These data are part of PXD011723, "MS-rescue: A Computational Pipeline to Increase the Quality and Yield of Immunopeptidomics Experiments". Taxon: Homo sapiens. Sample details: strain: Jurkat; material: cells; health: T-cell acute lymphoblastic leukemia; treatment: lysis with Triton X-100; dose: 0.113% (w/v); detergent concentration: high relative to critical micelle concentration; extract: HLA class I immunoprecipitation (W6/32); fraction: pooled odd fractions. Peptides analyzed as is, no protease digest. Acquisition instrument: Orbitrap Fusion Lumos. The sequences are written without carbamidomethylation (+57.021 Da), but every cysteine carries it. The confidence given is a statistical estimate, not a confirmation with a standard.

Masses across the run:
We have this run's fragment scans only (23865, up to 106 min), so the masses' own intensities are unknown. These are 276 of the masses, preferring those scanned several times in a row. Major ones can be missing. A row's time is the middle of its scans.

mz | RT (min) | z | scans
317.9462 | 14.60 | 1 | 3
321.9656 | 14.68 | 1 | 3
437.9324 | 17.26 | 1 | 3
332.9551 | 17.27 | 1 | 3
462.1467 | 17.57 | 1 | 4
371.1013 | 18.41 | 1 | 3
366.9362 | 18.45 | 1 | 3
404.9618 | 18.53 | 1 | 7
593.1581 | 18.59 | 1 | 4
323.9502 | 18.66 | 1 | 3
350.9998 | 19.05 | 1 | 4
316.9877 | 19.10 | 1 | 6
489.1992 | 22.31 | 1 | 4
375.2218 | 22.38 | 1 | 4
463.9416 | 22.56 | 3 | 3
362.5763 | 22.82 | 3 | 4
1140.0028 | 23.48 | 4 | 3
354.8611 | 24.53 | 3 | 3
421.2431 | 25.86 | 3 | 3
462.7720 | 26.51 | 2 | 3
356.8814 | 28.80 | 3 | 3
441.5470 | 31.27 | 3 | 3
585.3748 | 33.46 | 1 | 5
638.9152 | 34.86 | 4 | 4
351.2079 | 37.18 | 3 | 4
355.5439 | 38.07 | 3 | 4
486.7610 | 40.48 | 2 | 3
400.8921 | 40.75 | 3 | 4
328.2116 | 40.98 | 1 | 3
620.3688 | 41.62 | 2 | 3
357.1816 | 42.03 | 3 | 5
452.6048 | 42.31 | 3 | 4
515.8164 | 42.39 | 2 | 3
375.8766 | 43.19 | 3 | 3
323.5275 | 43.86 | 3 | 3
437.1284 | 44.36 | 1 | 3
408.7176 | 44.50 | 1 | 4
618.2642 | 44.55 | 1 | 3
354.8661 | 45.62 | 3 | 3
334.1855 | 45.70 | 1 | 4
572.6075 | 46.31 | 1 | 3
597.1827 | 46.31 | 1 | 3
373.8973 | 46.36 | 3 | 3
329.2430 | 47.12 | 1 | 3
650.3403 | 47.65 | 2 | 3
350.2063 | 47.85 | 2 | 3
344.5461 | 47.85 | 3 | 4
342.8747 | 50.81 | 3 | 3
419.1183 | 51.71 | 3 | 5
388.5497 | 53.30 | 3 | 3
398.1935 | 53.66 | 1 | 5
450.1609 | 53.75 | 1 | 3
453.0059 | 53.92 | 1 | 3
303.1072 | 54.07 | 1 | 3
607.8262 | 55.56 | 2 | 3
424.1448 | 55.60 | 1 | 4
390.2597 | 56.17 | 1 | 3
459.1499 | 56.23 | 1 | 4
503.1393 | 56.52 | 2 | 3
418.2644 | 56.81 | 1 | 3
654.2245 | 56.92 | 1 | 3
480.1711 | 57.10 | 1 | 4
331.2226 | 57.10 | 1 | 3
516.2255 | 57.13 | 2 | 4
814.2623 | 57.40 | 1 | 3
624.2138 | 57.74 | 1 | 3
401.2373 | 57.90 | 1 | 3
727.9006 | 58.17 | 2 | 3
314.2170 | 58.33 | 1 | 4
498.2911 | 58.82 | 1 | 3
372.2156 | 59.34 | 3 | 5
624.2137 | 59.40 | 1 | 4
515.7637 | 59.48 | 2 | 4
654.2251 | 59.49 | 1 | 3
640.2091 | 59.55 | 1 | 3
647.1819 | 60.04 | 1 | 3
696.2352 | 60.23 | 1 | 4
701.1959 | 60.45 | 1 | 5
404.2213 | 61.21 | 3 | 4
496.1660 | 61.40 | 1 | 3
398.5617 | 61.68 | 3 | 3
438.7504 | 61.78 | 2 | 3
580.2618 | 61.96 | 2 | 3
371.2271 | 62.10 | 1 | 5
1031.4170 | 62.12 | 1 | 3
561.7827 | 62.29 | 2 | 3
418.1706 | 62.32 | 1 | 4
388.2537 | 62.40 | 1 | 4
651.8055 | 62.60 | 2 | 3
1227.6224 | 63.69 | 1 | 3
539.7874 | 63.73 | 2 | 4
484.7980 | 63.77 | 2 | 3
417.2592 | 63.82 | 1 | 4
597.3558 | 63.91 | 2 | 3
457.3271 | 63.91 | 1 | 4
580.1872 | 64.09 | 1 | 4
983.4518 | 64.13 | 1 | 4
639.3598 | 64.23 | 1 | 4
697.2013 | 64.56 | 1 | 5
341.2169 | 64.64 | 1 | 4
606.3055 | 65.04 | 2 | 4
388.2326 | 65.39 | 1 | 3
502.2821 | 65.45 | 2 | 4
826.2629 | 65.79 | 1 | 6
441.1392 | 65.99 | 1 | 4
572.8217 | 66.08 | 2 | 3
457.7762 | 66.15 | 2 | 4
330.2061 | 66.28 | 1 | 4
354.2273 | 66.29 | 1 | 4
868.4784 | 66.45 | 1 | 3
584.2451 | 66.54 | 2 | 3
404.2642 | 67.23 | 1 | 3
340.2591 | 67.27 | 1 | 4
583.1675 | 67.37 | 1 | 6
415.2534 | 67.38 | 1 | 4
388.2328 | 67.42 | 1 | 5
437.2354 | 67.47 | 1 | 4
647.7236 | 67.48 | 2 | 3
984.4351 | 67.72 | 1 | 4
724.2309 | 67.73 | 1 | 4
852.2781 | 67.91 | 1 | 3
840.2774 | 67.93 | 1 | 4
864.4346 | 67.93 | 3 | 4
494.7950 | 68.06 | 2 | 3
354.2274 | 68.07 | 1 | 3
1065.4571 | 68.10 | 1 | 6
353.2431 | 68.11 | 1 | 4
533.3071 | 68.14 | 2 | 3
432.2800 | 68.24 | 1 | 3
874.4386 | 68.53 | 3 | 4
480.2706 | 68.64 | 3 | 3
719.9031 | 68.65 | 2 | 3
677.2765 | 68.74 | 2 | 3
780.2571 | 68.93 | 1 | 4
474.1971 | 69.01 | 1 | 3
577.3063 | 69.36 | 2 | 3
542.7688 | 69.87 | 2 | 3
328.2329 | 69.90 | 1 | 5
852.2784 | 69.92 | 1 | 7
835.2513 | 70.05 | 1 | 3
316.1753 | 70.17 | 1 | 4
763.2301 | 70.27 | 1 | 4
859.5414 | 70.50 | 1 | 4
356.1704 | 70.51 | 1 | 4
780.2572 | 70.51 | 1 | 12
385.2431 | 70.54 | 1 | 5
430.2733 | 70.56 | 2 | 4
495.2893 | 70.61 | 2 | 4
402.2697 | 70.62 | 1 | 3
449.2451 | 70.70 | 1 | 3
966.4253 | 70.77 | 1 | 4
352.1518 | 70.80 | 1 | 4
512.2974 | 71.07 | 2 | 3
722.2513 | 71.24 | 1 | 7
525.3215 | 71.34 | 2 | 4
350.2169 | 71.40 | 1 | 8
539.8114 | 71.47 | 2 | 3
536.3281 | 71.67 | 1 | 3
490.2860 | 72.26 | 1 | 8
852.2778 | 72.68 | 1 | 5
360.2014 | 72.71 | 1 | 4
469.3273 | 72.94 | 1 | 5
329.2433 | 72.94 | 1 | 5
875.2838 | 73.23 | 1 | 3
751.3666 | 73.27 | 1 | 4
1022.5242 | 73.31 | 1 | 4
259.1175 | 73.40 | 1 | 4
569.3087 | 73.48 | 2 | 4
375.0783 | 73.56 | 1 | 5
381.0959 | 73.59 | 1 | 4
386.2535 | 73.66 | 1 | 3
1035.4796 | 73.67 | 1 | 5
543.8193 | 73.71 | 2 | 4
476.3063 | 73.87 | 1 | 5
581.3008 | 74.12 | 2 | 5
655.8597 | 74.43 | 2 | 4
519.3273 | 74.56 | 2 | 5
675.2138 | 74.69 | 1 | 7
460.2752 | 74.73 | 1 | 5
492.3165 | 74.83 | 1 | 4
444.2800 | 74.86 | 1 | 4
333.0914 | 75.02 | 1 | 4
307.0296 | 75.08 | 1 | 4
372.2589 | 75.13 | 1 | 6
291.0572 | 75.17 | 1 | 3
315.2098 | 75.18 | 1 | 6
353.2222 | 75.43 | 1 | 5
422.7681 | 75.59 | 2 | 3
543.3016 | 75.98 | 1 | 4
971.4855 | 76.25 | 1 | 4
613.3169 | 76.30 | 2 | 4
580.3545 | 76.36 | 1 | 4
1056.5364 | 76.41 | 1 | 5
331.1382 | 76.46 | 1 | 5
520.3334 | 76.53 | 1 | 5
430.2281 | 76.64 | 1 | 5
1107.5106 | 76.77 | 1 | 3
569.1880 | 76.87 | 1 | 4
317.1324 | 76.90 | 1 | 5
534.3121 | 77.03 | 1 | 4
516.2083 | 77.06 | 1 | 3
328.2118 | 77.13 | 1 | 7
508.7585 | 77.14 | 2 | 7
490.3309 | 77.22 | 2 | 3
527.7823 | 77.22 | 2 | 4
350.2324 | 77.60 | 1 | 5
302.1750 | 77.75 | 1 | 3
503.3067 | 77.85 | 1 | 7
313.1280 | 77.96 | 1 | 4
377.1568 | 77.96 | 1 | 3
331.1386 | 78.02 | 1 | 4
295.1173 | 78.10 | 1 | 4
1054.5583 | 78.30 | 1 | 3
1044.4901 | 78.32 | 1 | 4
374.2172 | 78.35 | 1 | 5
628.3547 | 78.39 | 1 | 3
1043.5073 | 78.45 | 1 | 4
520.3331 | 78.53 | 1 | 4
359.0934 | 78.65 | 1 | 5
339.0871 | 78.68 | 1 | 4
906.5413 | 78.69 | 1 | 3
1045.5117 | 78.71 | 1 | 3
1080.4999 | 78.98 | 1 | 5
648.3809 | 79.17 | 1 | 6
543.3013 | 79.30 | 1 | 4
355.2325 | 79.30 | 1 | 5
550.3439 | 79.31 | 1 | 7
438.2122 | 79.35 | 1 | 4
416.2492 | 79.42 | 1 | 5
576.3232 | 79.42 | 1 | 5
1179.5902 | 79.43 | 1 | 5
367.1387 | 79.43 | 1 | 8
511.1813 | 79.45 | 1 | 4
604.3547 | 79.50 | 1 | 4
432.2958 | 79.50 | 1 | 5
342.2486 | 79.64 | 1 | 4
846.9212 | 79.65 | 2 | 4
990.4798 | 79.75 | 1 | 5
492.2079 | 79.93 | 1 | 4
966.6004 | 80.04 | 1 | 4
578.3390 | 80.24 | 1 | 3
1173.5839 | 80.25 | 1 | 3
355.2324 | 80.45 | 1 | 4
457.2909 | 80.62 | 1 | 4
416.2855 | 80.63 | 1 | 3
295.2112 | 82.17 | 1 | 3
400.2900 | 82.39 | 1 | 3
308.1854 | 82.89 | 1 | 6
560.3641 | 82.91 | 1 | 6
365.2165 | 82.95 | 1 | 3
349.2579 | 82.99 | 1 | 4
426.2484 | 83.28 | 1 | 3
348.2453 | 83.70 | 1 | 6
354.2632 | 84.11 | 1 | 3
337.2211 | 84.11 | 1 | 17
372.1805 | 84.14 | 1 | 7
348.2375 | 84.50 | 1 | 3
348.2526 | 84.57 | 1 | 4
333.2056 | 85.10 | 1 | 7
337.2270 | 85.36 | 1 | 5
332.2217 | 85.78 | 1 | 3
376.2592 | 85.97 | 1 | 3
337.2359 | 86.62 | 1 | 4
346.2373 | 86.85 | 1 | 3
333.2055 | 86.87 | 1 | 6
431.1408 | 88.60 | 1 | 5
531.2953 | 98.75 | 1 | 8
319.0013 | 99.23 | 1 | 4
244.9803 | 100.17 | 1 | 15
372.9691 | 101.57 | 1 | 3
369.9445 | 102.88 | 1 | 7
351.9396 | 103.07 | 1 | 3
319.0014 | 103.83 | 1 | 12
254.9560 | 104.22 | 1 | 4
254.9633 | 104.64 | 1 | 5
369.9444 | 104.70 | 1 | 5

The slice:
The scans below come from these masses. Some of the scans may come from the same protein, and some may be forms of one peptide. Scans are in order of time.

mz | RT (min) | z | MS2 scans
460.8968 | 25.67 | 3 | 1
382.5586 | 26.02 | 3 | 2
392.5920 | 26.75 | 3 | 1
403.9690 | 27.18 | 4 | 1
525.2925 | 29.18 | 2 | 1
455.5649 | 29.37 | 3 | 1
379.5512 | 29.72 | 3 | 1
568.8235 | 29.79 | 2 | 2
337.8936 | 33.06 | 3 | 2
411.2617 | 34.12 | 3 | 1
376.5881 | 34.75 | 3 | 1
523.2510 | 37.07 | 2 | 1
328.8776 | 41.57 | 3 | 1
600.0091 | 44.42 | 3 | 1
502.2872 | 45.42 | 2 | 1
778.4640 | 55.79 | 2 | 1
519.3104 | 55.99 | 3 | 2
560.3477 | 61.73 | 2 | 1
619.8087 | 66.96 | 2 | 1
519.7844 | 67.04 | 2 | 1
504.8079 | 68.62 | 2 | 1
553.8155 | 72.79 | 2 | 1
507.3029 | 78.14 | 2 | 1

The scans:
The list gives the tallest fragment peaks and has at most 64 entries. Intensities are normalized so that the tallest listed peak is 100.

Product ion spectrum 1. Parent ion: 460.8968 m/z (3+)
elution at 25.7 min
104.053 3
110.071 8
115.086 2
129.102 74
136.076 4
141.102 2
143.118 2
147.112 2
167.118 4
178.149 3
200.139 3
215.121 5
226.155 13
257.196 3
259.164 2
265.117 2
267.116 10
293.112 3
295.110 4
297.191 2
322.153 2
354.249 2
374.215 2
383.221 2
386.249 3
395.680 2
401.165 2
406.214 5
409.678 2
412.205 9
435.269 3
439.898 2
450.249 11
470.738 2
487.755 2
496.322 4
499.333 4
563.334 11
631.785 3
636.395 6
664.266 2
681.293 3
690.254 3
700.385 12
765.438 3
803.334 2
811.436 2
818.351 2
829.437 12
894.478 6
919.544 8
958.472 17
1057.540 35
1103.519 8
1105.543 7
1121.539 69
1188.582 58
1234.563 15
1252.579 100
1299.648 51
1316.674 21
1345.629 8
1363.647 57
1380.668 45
Assigned peaks: imm(M) = 104.053, imm(H) = 110.071, imm(Y) = 136.076, y2 = 322.153, y3-CH4SO = 386.249, b6-NH3++ = 401.165, y6-H2O++ = 406.214, b6++ = 409.678, y3 = 450.249, y7-H2O++ = 470.738, y4-CH4SO = 499.333, y4 = 563.334, y5-CH4SO = 636.395, b5-NH3 = 664.266, b5 = 681.293, y5 = 700.385, y6-CH4SO = 765.438, b6 = 818.351, y6 = 829.437, y7-CH4SO = 894.478, y7 = 958.472, y8-CH4SO = 1057.540, y8-H2O = 1103.519, y8 = 1121.539, y9-CH4SO = 1188.582, y9-H2O = 1234.563, y9 = 1252.579, parent = 1380.668
Top hit: KMYEEHLKRM(ox)
Confidence: secure
Protein: Enhancer of rudimentary homolog (ERH, P84090)

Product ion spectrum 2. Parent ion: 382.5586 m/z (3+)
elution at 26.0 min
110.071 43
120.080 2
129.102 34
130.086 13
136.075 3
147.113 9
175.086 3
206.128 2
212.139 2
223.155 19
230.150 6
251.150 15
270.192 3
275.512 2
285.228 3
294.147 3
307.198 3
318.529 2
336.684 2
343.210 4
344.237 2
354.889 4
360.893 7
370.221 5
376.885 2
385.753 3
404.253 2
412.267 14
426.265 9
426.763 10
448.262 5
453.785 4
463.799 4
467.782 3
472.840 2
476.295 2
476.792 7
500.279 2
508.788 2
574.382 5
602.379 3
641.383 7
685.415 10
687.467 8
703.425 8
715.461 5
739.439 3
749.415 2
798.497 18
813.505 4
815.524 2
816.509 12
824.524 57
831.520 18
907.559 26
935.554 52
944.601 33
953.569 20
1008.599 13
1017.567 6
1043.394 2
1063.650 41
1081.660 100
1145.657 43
Assigned peaks: imm(H) = 110.071, imm(F) = 120.080, y1-H2O = 129.102, y1-NH3 = 130.086, y1 = 147.113, a2 = 223.155, y2-CH4SO = 230.150, b2 = 251.150, y2 = 294.147, b6++ = 370.221, parent-NH3+++ = 376.885, b7++ = 426.763, y7++ = 448.262, b8++ = 500.279, b6 = 739.439, y7-CH4SO = 831.520, b8-CH4SO = 935.554, y8-CH4SO = 944.601, y8 = 1008.599, parent = 1145.657
Top hit: HLFRKGIM(ox)K
Confidence: secure
Protein: Mediator of RNA polymerase II transcription subunit 18 (MED18, Q9BUE0)

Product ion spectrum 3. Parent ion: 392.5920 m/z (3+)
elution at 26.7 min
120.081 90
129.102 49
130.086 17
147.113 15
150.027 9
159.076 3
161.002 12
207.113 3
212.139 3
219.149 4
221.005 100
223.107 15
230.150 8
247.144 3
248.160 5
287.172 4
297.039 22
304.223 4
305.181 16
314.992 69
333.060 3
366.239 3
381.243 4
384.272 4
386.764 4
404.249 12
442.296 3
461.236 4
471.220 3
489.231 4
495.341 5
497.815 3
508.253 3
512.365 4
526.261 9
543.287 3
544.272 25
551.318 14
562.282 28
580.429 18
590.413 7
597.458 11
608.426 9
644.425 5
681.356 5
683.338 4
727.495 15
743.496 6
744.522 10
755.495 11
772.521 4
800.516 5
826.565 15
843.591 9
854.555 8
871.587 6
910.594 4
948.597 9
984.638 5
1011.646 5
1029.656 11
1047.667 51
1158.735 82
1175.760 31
Assigned peaks: imm(F) = 120.081, y1-H2O = 129.102, y1-NH3 = 130.086, y1 = 147.113, y2-H2O = 230.150, y2 = 248.160, y3-H2O = 287.172, b5-H2O++ = 304.223, y3 = 305.181, b3 = 384.272, b6++ = 386.764, y4 = 404.249, b4-NH3 = 495.341, b4 = 512.365, y5 = 551.318, b5-NH3 = 608.426, a6 = 744.522, b6-NH3 = 755.495, b6 = 772.521, a7 = 843.591, b7-NH3 = 854.555, b7 = 871.587, b8-H2O = 910.594, y8 = 948.597, b9-H2O = 1011.646, b9 = 1029.656, y9 = 1047.667, parent = 1175.760
Top hit: KVRKIFVGTK
Confidence: secure
Protein: Small ribosomal subunit protein eS4, X isoform (RPS4X, P62701)

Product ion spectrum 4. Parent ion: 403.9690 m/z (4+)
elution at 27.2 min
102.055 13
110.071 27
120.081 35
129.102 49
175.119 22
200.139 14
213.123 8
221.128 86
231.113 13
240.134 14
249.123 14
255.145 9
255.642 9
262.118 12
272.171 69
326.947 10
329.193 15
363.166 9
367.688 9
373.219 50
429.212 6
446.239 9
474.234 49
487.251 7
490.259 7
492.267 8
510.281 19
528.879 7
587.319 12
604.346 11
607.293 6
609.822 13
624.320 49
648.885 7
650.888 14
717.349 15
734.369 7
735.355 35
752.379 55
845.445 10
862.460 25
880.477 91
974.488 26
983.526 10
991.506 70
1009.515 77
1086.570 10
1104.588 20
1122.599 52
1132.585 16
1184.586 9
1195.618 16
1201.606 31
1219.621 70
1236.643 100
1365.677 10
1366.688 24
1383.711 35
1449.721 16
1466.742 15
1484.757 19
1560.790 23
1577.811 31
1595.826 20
Assigned peaks: imm(E) = 102.055, imm(H) = 110.071, imm(F) = 120.081, y1 = 175.119, b2-NH3 = 213.123, int TF-CO = 221.128, int TF-H2O = 231.113, int TF = 249.123, y2-NH3 = 255.145, y4++ = 255.642, int FN = 262.118, y2 = 272.171, int TFN = 363.166, y6-H2O++ = 367.688, y3 = 373.219, b4-NH3 = 474.234, y4-H2O = 492.267, y4 = 510.281, b5-NH3 = 587.319, b5 = 604.346, y5-NH3 = 607.293, y10-H2O++ = 609.822, y5 = 624.320, y6-H2O = 734.369, y6-NH3 = 735.355, y6 = 752.379, y7-H2O = 862.460, y7 = 880.477, y8-H2O = 991.506, y8 = 1009.515, y9-H2O = 1104.588, y9 = 1122.599, y10-NH3 = 1219.621, y10 = 1236.643, y11-NH3 = 1366.688, y11 = 1383.711, y12-H2O = 1466.742, y12 = 1484.757
Top hit: KTFNLEKQNHTPR
Confidence: secure
Protein: Non-POU domain-containing octamer-binding protein (NONO, Q15233)

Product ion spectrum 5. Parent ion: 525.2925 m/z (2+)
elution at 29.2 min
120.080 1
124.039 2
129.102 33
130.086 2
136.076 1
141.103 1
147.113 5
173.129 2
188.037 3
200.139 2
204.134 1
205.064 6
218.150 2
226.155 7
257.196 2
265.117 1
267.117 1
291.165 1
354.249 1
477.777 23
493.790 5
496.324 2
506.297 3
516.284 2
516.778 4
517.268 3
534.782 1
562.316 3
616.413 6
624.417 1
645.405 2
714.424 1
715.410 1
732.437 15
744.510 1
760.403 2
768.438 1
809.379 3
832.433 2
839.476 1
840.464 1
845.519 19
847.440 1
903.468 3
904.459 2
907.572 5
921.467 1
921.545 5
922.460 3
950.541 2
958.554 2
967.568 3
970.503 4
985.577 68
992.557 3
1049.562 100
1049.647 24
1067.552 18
Assigned peaks: y1-H2O = 129.102, y1-NH3 = 130.086, y1 = 147.113, y2-H2O = 200.139, b2 = 205.064, y2 = 218.150, parent-H2O++ = 516.284, parent-NH3++ = 516.778, y6 = 645.405, y7-H2O = 714.424, y7-NH3 = 715.410, y7 = 732.437, b8-CH4SO = 768.438, b8 = 832.433, b9-CH4SO = 839.476, y8 = 845.519, b9 = 903.468, y9 = 992.557
Top hit: GM(ox)ISGRLTAK
Confidence: secure
Protein: ATP-dependent RNA helicase DHX29 (DHX29, Q7Z478)

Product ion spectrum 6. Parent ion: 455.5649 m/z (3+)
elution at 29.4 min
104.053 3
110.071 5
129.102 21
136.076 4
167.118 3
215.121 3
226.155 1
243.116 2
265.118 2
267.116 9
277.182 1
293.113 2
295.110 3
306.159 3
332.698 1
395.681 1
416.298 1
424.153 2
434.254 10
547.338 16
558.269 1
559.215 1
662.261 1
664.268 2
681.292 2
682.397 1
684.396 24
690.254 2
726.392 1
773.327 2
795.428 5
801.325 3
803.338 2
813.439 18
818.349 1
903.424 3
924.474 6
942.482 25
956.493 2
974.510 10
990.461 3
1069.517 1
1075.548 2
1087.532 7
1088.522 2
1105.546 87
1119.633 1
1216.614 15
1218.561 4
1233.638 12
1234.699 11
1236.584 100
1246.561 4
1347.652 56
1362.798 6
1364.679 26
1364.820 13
Relative to scan 1, the neutral mass is about 16.00 Da lighter. Recurring here: that scan's b5 and b6. Moved by the same mass: scan 1's y2 to 306.159, y3 to 434.254, y4 to 547.338, y5 to 684.396, y6 to 813.439.
Assigned peaks: imm(M) = 104.053, imm(H) = 110.071, imm(Y) = 136.076, b2-NH3 = 243.116, int YE-CO = 265.118, int MY-CO = 267.116, int YE = 293.113, int MY = 295.110, y2 = 306.159, int MYE = 424.153, y3 = 434.254, y4 = 547.338, int YEEH = 559.215, b5-NH3 = 664.268, b5 = 681.292, y5 = 684.396, y6-H2O = 795.428, b6-NH3 = 801.325, y6 = 813.439, b6 = 818.349, y7-H2O = 924.474, y7 = 942.482, y8-H2O = 1087.532, y8-NH3 = 1088.522, y8 = 1105.546, y9 = 1236.584, parent = 1364.679
Top hit: KMYEEHLKRM
Confidence: secure
Protein: Enhancer of rudimentary homolog (ERH, P84090)

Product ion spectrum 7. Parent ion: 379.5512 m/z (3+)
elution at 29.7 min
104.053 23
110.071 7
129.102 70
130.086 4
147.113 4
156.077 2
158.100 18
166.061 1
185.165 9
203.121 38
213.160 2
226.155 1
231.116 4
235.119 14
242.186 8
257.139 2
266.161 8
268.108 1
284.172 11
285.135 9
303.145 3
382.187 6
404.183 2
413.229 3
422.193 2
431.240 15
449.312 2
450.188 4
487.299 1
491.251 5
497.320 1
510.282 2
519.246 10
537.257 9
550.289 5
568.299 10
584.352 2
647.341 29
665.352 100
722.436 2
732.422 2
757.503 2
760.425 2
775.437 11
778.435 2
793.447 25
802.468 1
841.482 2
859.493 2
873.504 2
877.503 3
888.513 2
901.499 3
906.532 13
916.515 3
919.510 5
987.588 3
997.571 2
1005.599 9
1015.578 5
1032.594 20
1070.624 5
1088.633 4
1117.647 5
Assigned peaks: imm(M) = 104.053, imm(H) = 110.071, y1-H2O = 129.102, y1-NH3 = 130.086, y1 = 147.113, int VL-CO = 185.165, a2 = 203.121, int VL = 213.160, int KP = 226.155, b2 = 231.116, int PH = 235.119, int LK = 242.186, int HF-CO = 257.139, y2-H2O = 266.161, y2 = 284.172, int HF = 285.135, int PHF = 382.187, y3-H2O = 413.229, int HFH = 422.193, y3 = 431.240, int KPHF = 510.282, int PHFH = 519.246, y4-H2O = 550.289, y4 = 568.299, y5 = 665.352, y6 = 793.447, y7 = 906.532, y8 = 1005.599
Top hit: MVLKPHFHK
Confidence: secure
Protein: Large ribosomal subunit protein eL13 (RPL13, P26373)

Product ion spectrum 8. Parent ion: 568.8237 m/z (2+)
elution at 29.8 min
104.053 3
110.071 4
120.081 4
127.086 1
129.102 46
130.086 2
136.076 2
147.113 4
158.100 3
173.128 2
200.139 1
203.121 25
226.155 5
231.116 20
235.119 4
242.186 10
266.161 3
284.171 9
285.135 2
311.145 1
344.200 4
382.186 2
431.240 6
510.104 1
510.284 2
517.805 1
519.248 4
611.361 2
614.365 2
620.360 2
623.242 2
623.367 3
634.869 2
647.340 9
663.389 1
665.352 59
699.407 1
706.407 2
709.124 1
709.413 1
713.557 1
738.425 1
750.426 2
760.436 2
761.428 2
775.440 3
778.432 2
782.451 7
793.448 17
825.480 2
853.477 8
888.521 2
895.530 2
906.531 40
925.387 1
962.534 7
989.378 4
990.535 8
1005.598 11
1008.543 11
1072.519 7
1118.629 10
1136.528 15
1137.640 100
The same neutral mass as scan 7, in a different charge state and at about the same time. Shared peaks include scan 7's b2, y1, y2, y3, y5, y6, y7 and y8.
Assigned peaks: imm(M) = 104.053, imm(H) = 110.071, imm(F) = 120.081, y1-H2O = 129.102, y1-NH3 = 130.086, y1 = 147.113, a2 = 203.121, int KP = 226.155, b2 = 231.116, int PH = 235.119, int LK = 242.186, y2-H2O = 266.161, y2 = 284.171, int HF = 285.135, b3 = 344.200, int PHF = 382.186, y3 = 431.240, int KPHF = 510.284, int PHFH = 519.248, y5 = 665.352, b6 = 706.407, y6 = 793.448, a7 = 825.480, b7 = 853.477, y7 = 906.531, a8 = 962.534, b8 = 990.535, y8 = 1005.598
Top hit: MVLKPHFHK
Confidence: secure
Protein: Large ribosomal subunit protein eL13 (RPL13, P26373)

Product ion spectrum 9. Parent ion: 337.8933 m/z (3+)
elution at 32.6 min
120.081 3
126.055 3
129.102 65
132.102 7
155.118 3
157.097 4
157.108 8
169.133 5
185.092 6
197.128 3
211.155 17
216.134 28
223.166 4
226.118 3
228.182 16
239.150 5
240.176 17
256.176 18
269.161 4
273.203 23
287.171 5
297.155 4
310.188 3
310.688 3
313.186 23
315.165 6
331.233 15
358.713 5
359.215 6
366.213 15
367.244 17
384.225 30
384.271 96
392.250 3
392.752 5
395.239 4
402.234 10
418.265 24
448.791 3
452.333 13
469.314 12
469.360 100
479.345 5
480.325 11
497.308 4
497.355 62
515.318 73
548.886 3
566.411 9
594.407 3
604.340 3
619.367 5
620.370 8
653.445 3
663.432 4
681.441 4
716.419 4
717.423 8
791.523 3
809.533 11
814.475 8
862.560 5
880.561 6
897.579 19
Assigned peaks: b2-NH3++ = 120.081, y1 = 132.102, int PS-CO = 157.097, int PS = 185.092, int SK = 216.134, a2 = 228.182, b2-NH3 = 239.150, b4-H2O++ = 240.176, b2 = 256.176, int SKA-H2O = 269.161, int SKA = 287.171, int PSK = 313.186, y3 = 331.233, b3-NH3 = 367.244, int PSKA = 384.225, b3 = 384.271, y4 = 418.265, a4 = 469.360, b4-H2O = 479.345, b4-NH3 = 480.325, y5-H2O = 497.308, b4 = 497.355, y5 = 515.318, a5 = 566.411, b5 = 594.407, a6 = 653.445, b6-H2O = 663.432, b6 = 681.441, b7-H2O = 791.523, b7 = 809.533, b8-H2O = 862.560
Top hit: RVKLPSKAL
Confidence: secure
Protein: Striatin-4 (STRN4, Q9NRL3)

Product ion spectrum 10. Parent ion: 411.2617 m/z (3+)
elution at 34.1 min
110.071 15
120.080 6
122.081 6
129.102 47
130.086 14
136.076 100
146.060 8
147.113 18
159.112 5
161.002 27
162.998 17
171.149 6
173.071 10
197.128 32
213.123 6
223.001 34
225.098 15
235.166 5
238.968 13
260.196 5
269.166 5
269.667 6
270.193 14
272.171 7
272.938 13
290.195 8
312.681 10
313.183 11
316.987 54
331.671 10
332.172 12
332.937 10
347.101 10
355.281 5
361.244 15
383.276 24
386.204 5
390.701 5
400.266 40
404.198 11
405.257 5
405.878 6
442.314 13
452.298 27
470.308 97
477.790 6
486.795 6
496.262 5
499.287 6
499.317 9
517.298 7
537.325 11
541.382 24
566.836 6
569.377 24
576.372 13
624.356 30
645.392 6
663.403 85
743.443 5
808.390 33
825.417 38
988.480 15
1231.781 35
Assigned peaks: y1-H2O = 129.102, y1-NH3 = 130.086, y1 = 147.113, y2 = 260.196, b2 = 270.193, a3 = 355.281, y3 = 361.244, b3 = 383.276, parent-H2O+++ = 405.257, a4 = 442.314, b4-H2O = 452.298, b4 = 470.308, b9-H2O++ = 477.790, b9++ = 486.795, a5 = 541.382, b5 = 569.377, y5 = 576.372, y6-H2O = 645.392, y6 = 663.403, b7 = 743.443
Top hit: RLLSVSSKTLK
Confidence: secure
Protein: Ubiquitin carboxyl-terminal hydrolase 47 (USP47, Q96K76)

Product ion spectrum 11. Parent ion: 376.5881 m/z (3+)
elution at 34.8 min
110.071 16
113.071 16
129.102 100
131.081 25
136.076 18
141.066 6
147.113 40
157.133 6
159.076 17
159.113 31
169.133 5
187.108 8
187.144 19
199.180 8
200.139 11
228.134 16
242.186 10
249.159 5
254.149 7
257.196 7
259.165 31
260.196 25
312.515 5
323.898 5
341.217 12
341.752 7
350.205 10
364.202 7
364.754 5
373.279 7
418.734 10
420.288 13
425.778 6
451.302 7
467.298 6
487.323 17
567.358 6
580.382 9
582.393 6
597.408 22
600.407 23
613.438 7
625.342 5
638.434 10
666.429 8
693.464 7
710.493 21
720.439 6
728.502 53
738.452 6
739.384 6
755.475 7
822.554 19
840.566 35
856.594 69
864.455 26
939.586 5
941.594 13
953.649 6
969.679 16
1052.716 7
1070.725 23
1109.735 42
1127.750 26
Assigned peaks: y1-H2O = 129.102, a2 = 131.081, b2-H2O = 141.066, y1 = 147.113, b2 = 159.076, y3++ = 187.144, y2-H2O = 242.186, b3-H2O = 254.149, y2 = 260.196, y8+++ = 323.898, int INI = 341.217, y6++ = 364.754, y3 = 373.279, y7-NH3++ = 420.288, b8-H2O++ = 425.778, y4 = 487.323, y5 = 600.407, y6 = 728.502, b7-NH3 = 738.452, b7 = 755.475, y7 = 856.594, y8 = 969.679, y9-H2O = 1052.716, y9 = 1070.725, parent = 1127.750
Top hit: GTIKKINILK
Confidence: secure
Protein: Metal-response element-binding transcription factor 2 (MTF2, Q9Y483)

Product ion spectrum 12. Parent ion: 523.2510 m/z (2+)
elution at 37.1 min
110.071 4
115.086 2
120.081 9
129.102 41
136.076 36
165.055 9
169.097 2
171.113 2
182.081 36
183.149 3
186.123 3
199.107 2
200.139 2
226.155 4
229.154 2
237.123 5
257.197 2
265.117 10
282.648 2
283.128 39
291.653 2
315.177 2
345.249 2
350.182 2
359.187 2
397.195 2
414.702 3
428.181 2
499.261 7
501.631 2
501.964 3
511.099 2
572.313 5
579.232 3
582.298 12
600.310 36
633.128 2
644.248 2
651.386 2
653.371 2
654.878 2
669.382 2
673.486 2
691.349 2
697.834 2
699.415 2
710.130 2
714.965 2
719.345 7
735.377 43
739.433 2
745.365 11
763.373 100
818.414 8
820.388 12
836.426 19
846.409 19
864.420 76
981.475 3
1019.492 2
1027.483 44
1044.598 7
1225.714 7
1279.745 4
Assigned peaks: imm(Y) = 136.076, int AP = 169.097, y1 = 182.081, y2-H2O = 265.117, y2 = 283.128, b6-H2O++ = 291.653, b3 = 315.177, y3-H2O = 428.181, b5 = 499.261, a6 = 572.313, b6-H2O = 582.298, b6 = 600.310, a7 = 735.377, b7-H2O = 745.365, b7 = 763.373, a8 = 836.426, b8-H2O = 846.409, b8 = 864.420
Top hit: SRAPSTYTY
Confidence: secure
Protein: Radial spoke head protein 3 homolog (RSPH3, Q86UC2)

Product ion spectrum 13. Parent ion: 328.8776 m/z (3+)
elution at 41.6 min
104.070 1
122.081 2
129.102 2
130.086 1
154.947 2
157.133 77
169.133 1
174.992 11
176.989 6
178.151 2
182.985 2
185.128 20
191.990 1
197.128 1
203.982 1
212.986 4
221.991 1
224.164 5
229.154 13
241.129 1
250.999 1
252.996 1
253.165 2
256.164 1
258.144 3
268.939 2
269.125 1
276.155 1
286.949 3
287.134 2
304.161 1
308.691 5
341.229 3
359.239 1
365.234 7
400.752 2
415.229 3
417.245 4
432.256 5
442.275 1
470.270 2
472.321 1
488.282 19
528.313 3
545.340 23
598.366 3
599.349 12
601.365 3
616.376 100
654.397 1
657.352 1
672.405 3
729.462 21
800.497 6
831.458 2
Assigned peaks: y1-H2O = 129.102, y1-NH3 = 130.086, a2 = 157.133, b2 = 185.128, b3 = 256.164, y2-H2O = 258.144, y2 = 276.155, y5++ = 308.691, int ALR = 341.229, y6++ = 365.234, y7++ = 400.752, y3-NH3 = 415.229, y3 = 432.256, int ALRE = 470.270, y4-NH3 = 528.313, y4 = 545.340, y5-H2O = 598.366, y5-NH3 = 599.349, y5 = 616.376, y6 = 729.462, y7 = 800.497
Top hit: AIALALREK
Confidence: secure
Protein: Exosome RNA helicase MTR4 (MTREX, P42285)

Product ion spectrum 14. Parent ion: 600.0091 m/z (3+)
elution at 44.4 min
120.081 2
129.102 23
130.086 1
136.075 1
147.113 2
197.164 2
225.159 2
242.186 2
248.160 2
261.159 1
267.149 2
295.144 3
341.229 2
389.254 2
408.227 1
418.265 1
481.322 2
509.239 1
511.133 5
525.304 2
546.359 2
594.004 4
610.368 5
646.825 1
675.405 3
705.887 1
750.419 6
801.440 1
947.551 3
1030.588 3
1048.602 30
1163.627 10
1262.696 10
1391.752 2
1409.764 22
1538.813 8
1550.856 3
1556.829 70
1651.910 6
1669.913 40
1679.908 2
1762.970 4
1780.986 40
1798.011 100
Assigned peaks: imm(F) = 120.081, y1-H2O = 129.102, y1-NH3 = 130.086, y1 = 147.113, b2-NH3 = 225.159, b2 = 242.186, y2 = 248.160, int LF = 261.159, int FF-CO = 267.149, int FF = 295.144, b3 = 389.254, int LFF = 408.227, y4 = 418.265, int FFVD = 509.239, y5 = 546.359, parent-H2O+++ = 594.004, y6 = 675.405, b6 = 750.419, y9 = 947.551, y10-H2O = 1030.588, y10 = 1048.602, y11 = 1163.627, y12 = 1262.696, y13-H2O = 1391.752, y13 = 1409.764, y14-H2O = 1538.813, b14 = 1550.856, y14 = 1556.829, b15 = 1651.910, y15 = 1669.913, parent = 1798.011
Top hit: KLFFVDTGSKEKGLTK
Confidence: secure
Protein: Ribosome biogenesis protein NOP53 (NOP53, Q9NZM5)

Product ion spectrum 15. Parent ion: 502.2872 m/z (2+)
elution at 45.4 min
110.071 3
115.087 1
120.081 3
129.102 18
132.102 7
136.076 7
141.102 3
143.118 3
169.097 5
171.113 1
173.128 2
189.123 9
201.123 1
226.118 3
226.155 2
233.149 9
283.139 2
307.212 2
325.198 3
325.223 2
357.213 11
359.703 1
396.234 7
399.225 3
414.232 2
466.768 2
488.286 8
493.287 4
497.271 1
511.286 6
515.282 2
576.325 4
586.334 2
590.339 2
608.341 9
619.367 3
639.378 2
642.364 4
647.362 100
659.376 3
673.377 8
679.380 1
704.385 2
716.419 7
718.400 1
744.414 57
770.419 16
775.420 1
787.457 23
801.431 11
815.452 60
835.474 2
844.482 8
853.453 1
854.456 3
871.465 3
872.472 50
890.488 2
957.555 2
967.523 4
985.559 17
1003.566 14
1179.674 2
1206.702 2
Assigned peaks: y1 = 132.102, a2 = 141.102, b2 = 169.097, y2-H2O = 171.113, y2 = 189.123, int GPA = 226.118, int GPAG = 283.139, b3 = 325.198, y4 = 357.213, b4 = 396.234, b9-H2O++ = 399.225, y5 = 414.232, y10++ = 466.768, b5 = 493.287, y6 = 511.286, int PRAPPG = 576.325, b6 = 590.339, y7 = 608.341, a7 = 619.367, b7 = 647.362, y8 = 679.380, a8 = 716.419, b8 = 744.414, a9 = 787.457, b9 = 815.452, y9 = 835.474, a10 = 844.482, b10-H2O = 854.456, b10 = 872.472, parent = 1003.566
Top hit: APRAPPGPAGL
Confidence: secure
Protein: Striatin-4 (STRN4, Q9NRL3)
Looks chimeric with: KPVYPGQTL/2 at m/z 501.78, with b2 = 226.155, y2 = 233.149, b3 = 325.223, b4 = 488.286, y5 = 515.282, b6 = 642.364, b7 = 770.419, b8 = 871.465

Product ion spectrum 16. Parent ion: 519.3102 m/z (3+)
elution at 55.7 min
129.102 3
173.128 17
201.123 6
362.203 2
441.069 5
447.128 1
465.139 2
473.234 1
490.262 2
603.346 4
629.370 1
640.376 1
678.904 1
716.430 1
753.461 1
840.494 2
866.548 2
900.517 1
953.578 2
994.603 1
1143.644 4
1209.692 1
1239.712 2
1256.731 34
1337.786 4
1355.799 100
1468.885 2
Assigned peaks: y1-H2O = 129.102, a2 = 173.128, b2 = 201.123, y4 = 362.203, y5-NH3 = 473.234, y5 = 490.262, y6 = 603.346, y7 = 716.430, b7 = 753.461, b8 = 840.494, y9 = 900.517, b9 = 953.578, y11 = 1143.644, y12-NH3 = 1239.712, y12 = 1256.731, y13-H2O = 1337.786, y13 = 1355.799, y14 = 1468.885
Top hit: SLVIRSPSLLQSGAK
Confidence: secure
Protein: Myb-binding protein 1A (MYBBP1A, Q9BQG0)

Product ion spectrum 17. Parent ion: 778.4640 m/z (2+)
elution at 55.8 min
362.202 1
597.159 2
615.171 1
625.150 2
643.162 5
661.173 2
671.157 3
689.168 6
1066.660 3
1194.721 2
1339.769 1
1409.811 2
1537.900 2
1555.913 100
Assigned peaks: y4 = 362.202, b10 = 1066.660, b11 = 1194.721, b14 = 1409.811, parent = 1555.913
Top hit: SLVIRSPSLLQSGAK
Confidence: uncertain
Protein: Myb-binding protein 1A (MYBBP1A, Q9BQG0), if the peptide is right

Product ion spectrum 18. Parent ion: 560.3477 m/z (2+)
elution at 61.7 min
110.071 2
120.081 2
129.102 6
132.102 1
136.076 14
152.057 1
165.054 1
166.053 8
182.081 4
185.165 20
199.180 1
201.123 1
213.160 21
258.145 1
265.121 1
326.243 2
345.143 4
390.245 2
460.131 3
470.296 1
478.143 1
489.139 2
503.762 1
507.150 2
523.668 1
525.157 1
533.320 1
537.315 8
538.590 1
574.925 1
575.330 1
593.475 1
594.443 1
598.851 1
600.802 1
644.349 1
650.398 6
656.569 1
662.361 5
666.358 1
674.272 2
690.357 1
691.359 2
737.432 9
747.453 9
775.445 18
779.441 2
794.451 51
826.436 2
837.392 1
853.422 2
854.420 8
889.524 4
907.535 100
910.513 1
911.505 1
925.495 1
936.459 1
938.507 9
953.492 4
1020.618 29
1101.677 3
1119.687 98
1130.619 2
Assigned peaks: imm(F) = 120.081, y1-H2O = 129.102, a2 = 185.165, int SL = 201.123, b2 = 213.160, int LGS = 258.145, b3 = 326.243, y3 = 390.245, b5 = 470.296, y4 = 537.315, y5 = 650.398, y6 = 737.432, y7 = 794.451, y8-H2O = 889.524, y8 = 907.535, y9 = 1020.618, parent = 1119.687
Top hit: VLLGSLFSRK
Confidence: secure
Protein: Bcl-2-like protein 1 (BCL2L1, Q07817)

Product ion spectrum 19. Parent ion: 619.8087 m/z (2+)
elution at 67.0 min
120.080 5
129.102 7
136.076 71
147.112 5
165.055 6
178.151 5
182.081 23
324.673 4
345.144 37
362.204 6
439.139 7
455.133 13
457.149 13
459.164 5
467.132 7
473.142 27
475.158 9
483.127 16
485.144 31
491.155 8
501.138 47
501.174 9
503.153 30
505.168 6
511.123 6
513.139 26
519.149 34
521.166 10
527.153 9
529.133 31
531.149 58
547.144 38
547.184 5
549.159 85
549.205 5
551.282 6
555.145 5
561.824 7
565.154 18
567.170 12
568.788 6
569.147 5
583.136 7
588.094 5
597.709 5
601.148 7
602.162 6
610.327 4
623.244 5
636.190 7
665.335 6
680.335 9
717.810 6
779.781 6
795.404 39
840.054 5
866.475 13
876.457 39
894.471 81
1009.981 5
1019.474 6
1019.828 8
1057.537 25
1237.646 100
Assigned peaks: imm(F) = 120.080, imm(Y) = 136.076, y1 = 182.081, b6++ = 324.673, y2 = 345.144, b5 = 551.282, b7 = 795.404, a8 = 866.475, b8-H2O = 876.457, b8 = 894.471, b9 = 1057.537
Top hit: KTYTGPFVYY
Confidence: probable
Protein: Spermatogenesis-associated protein 2 (SPATA2, Q9UM82)

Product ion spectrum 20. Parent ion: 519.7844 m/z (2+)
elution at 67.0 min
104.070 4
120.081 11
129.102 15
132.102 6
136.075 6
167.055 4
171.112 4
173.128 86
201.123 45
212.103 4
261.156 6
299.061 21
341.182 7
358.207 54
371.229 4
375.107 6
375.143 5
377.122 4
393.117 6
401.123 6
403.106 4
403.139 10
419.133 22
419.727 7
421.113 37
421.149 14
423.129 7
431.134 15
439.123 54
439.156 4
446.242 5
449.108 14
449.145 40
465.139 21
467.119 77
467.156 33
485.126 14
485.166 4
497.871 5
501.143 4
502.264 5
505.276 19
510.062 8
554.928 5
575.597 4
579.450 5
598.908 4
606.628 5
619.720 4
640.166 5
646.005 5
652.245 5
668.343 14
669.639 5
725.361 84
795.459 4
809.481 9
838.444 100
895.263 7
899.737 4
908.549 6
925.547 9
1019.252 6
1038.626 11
Assigned peaks: imm(F) = 120.081, y1-H2O = 129.102, imm(Y) = 136.075, int LG = 171.112, a2 = 173.128, b2 = 201.123, int PN = 212.103, y2 = 261.156, y3-NH3 = 341.182, y3 = 358.207, b4 = 371.229, y7++ = 419.727, y4 = 505.276, y5 = 668.343, y6 = 725.361, y7 = 838.444
Top hit: SLLGYFPNK
Confidence: secure
Protein: DNA repair protein RAD50 (RAD50, Q92878)

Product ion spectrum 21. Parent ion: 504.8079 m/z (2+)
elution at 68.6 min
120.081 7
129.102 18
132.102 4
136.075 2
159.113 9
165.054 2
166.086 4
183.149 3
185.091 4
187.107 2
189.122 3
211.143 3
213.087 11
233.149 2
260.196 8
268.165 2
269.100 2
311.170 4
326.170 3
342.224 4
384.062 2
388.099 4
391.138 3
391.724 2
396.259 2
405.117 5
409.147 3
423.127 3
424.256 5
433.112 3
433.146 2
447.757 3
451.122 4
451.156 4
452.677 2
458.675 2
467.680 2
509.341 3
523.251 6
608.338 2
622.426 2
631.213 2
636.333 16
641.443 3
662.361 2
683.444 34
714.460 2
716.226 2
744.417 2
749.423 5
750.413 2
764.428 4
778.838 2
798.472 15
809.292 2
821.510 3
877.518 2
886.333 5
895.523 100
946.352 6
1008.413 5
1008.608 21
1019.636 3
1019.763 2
Assigned peaks: y1 = 132.102, a2 = 183.149, int PD-CO = 185.091, b2 = 211.143, int PD = 213.087, y2 = 260.196, int PNV = 311.170, b3 = 326.170, y6++ = 342.224, int PNVI = 424.256, int PDPNV = 523.251, a6 = 608.338, b6 = 636.333, y6 = 683.444, b7 = 749.423, y7 = 798.472, b8 = 877.518, y8 = 895.523, parent = 1008.608
Top hit: IPDPNVIKL
Confidence: secure
Protein: ATP-dependent RNA helicase DDX25 (DDX25, Q9UHL0)

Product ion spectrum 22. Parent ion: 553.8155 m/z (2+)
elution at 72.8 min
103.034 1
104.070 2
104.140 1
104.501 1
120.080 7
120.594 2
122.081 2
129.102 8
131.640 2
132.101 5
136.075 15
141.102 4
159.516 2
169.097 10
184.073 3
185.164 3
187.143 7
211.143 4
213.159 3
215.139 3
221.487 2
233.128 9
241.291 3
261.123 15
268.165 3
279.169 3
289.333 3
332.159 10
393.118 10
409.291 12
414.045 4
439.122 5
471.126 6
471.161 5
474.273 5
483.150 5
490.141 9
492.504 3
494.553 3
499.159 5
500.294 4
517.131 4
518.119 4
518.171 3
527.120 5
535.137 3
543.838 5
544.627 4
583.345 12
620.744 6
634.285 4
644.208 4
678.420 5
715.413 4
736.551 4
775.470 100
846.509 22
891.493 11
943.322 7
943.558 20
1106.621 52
Assigned peaks: imm(F) = 120.080, y1 = 132.101, imm(Y) = 136.075, int PA-CO = 141.102, int PA = 169.097, a2 = 233.128, b2 = 261.123, int PGL = 268.165, y2 = 279.169, b3 = 332.159, y6 = 678.420, y7 = 775.470, y8 = 846.509, y9 = 943.558, parent = 1106.621
Top hit: YPAPGLKTFL
Confidence: secure
Protein: Mediator of RNA polymerase II transcription subunit 14 (MED14, O60244)

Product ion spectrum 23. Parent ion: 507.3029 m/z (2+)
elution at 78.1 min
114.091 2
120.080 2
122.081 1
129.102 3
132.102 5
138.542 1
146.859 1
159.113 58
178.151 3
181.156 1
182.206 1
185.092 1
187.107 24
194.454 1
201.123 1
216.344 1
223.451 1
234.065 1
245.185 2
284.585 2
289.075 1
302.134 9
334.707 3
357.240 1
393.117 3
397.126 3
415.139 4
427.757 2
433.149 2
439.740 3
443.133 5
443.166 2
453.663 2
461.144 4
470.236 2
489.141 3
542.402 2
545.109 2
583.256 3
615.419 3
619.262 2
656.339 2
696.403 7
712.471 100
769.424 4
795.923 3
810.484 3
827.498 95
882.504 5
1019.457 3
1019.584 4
Assigned peaks: y1-H2O = 114.091, y1 = 132.102, a2 = 159.113, b2 = 187.107, y2 = 245.185, b3 = 302.134, int DPTR = 470.236, y5 = 615.419, b6 = 656.339, y6 = 712.471, b7 = 769.424, y7 = 827.498, b8 = 882.504
Top hit: SVDPTRLLL
Confidence: secure
Protein: Palmitoyltransferase ZDHHC17 (ZDHHC17, Q8IUH5)

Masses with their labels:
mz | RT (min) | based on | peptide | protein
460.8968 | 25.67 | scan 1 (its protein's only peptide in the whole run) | KMYEEHLKRM(ox) | ERH (rests on one peptide)
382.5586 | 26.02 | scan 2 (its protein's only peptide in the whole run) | HLFRKGIM(ox)K | MED18 (rests on one peptide)
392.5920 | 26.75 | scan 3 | KVRKIFVGTK | RPS4X
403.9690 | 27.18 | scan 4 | KTFNLEKQNHTPR | NONO
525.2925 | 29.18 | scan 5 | GM(ox)ISGRLTAK | DHX29
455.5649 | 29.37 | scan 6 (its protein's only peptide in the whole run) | KMYEEHLKRM | ERH (rests on one peptide)
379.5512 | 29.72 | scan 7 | MVLKPHFHK | RPL13
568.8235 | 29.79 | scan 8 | MVLKPHFHK | RPL13
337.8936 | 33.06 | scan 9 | RVKLPSKAL | STRN4
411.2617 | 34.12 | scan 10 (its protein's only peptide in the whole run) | RLLSVSSKTLK | USP47 (rests on one peptide)
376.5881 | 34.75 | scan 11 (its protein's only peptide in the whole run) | GTIKKINILK | MTF2 (rests on one peptide)
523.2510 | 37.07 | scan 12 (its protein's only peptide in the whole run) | SRAPSTYTY | RSPH3 (rests on one peptide)
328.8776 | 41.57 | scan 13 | AIALALREK | MTREX
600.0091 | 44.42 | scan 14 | KLFFVDTGSKEKGLTK | NOP53
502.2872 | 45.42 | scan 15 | APRAPPGPAGL | STRN4
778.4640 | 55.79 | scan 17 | SLVIRSPSLLQSGAK (uncertain) | MYBBP1A, if the peptide is right
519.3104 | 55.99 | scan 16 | SLVIRSPSLLQSGAK | MYBBP1A
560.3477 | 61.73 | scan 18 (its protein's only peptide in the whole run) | VLLGSLFSRK | BCL2L1 (rests on one peptide)
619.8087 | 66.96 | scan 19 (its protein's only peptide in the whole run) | KTYTGPFVYY | SPATA2 (rests on one peptide)
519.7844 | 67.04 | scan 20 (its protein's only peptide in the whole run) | SLLGYFPNK | RAD50 (rests on one peptide)
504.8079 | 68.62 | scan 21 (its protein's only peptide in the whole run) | IPDPNVIKL | DDX25 (rests on one peptide)
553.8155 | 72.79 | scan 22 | YPAPGLKTFL | MED14
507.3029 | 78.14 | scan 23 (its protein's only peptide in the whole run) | SVDPTRLLL | ZDHHC17 (rests on one peptide)

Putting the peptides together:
- Scans 9 and 15: 2 peptides of Striatin-4 (STRN4, Q9NRL3). These scans cover residues 219-229 and 291-299 of its 753 residues.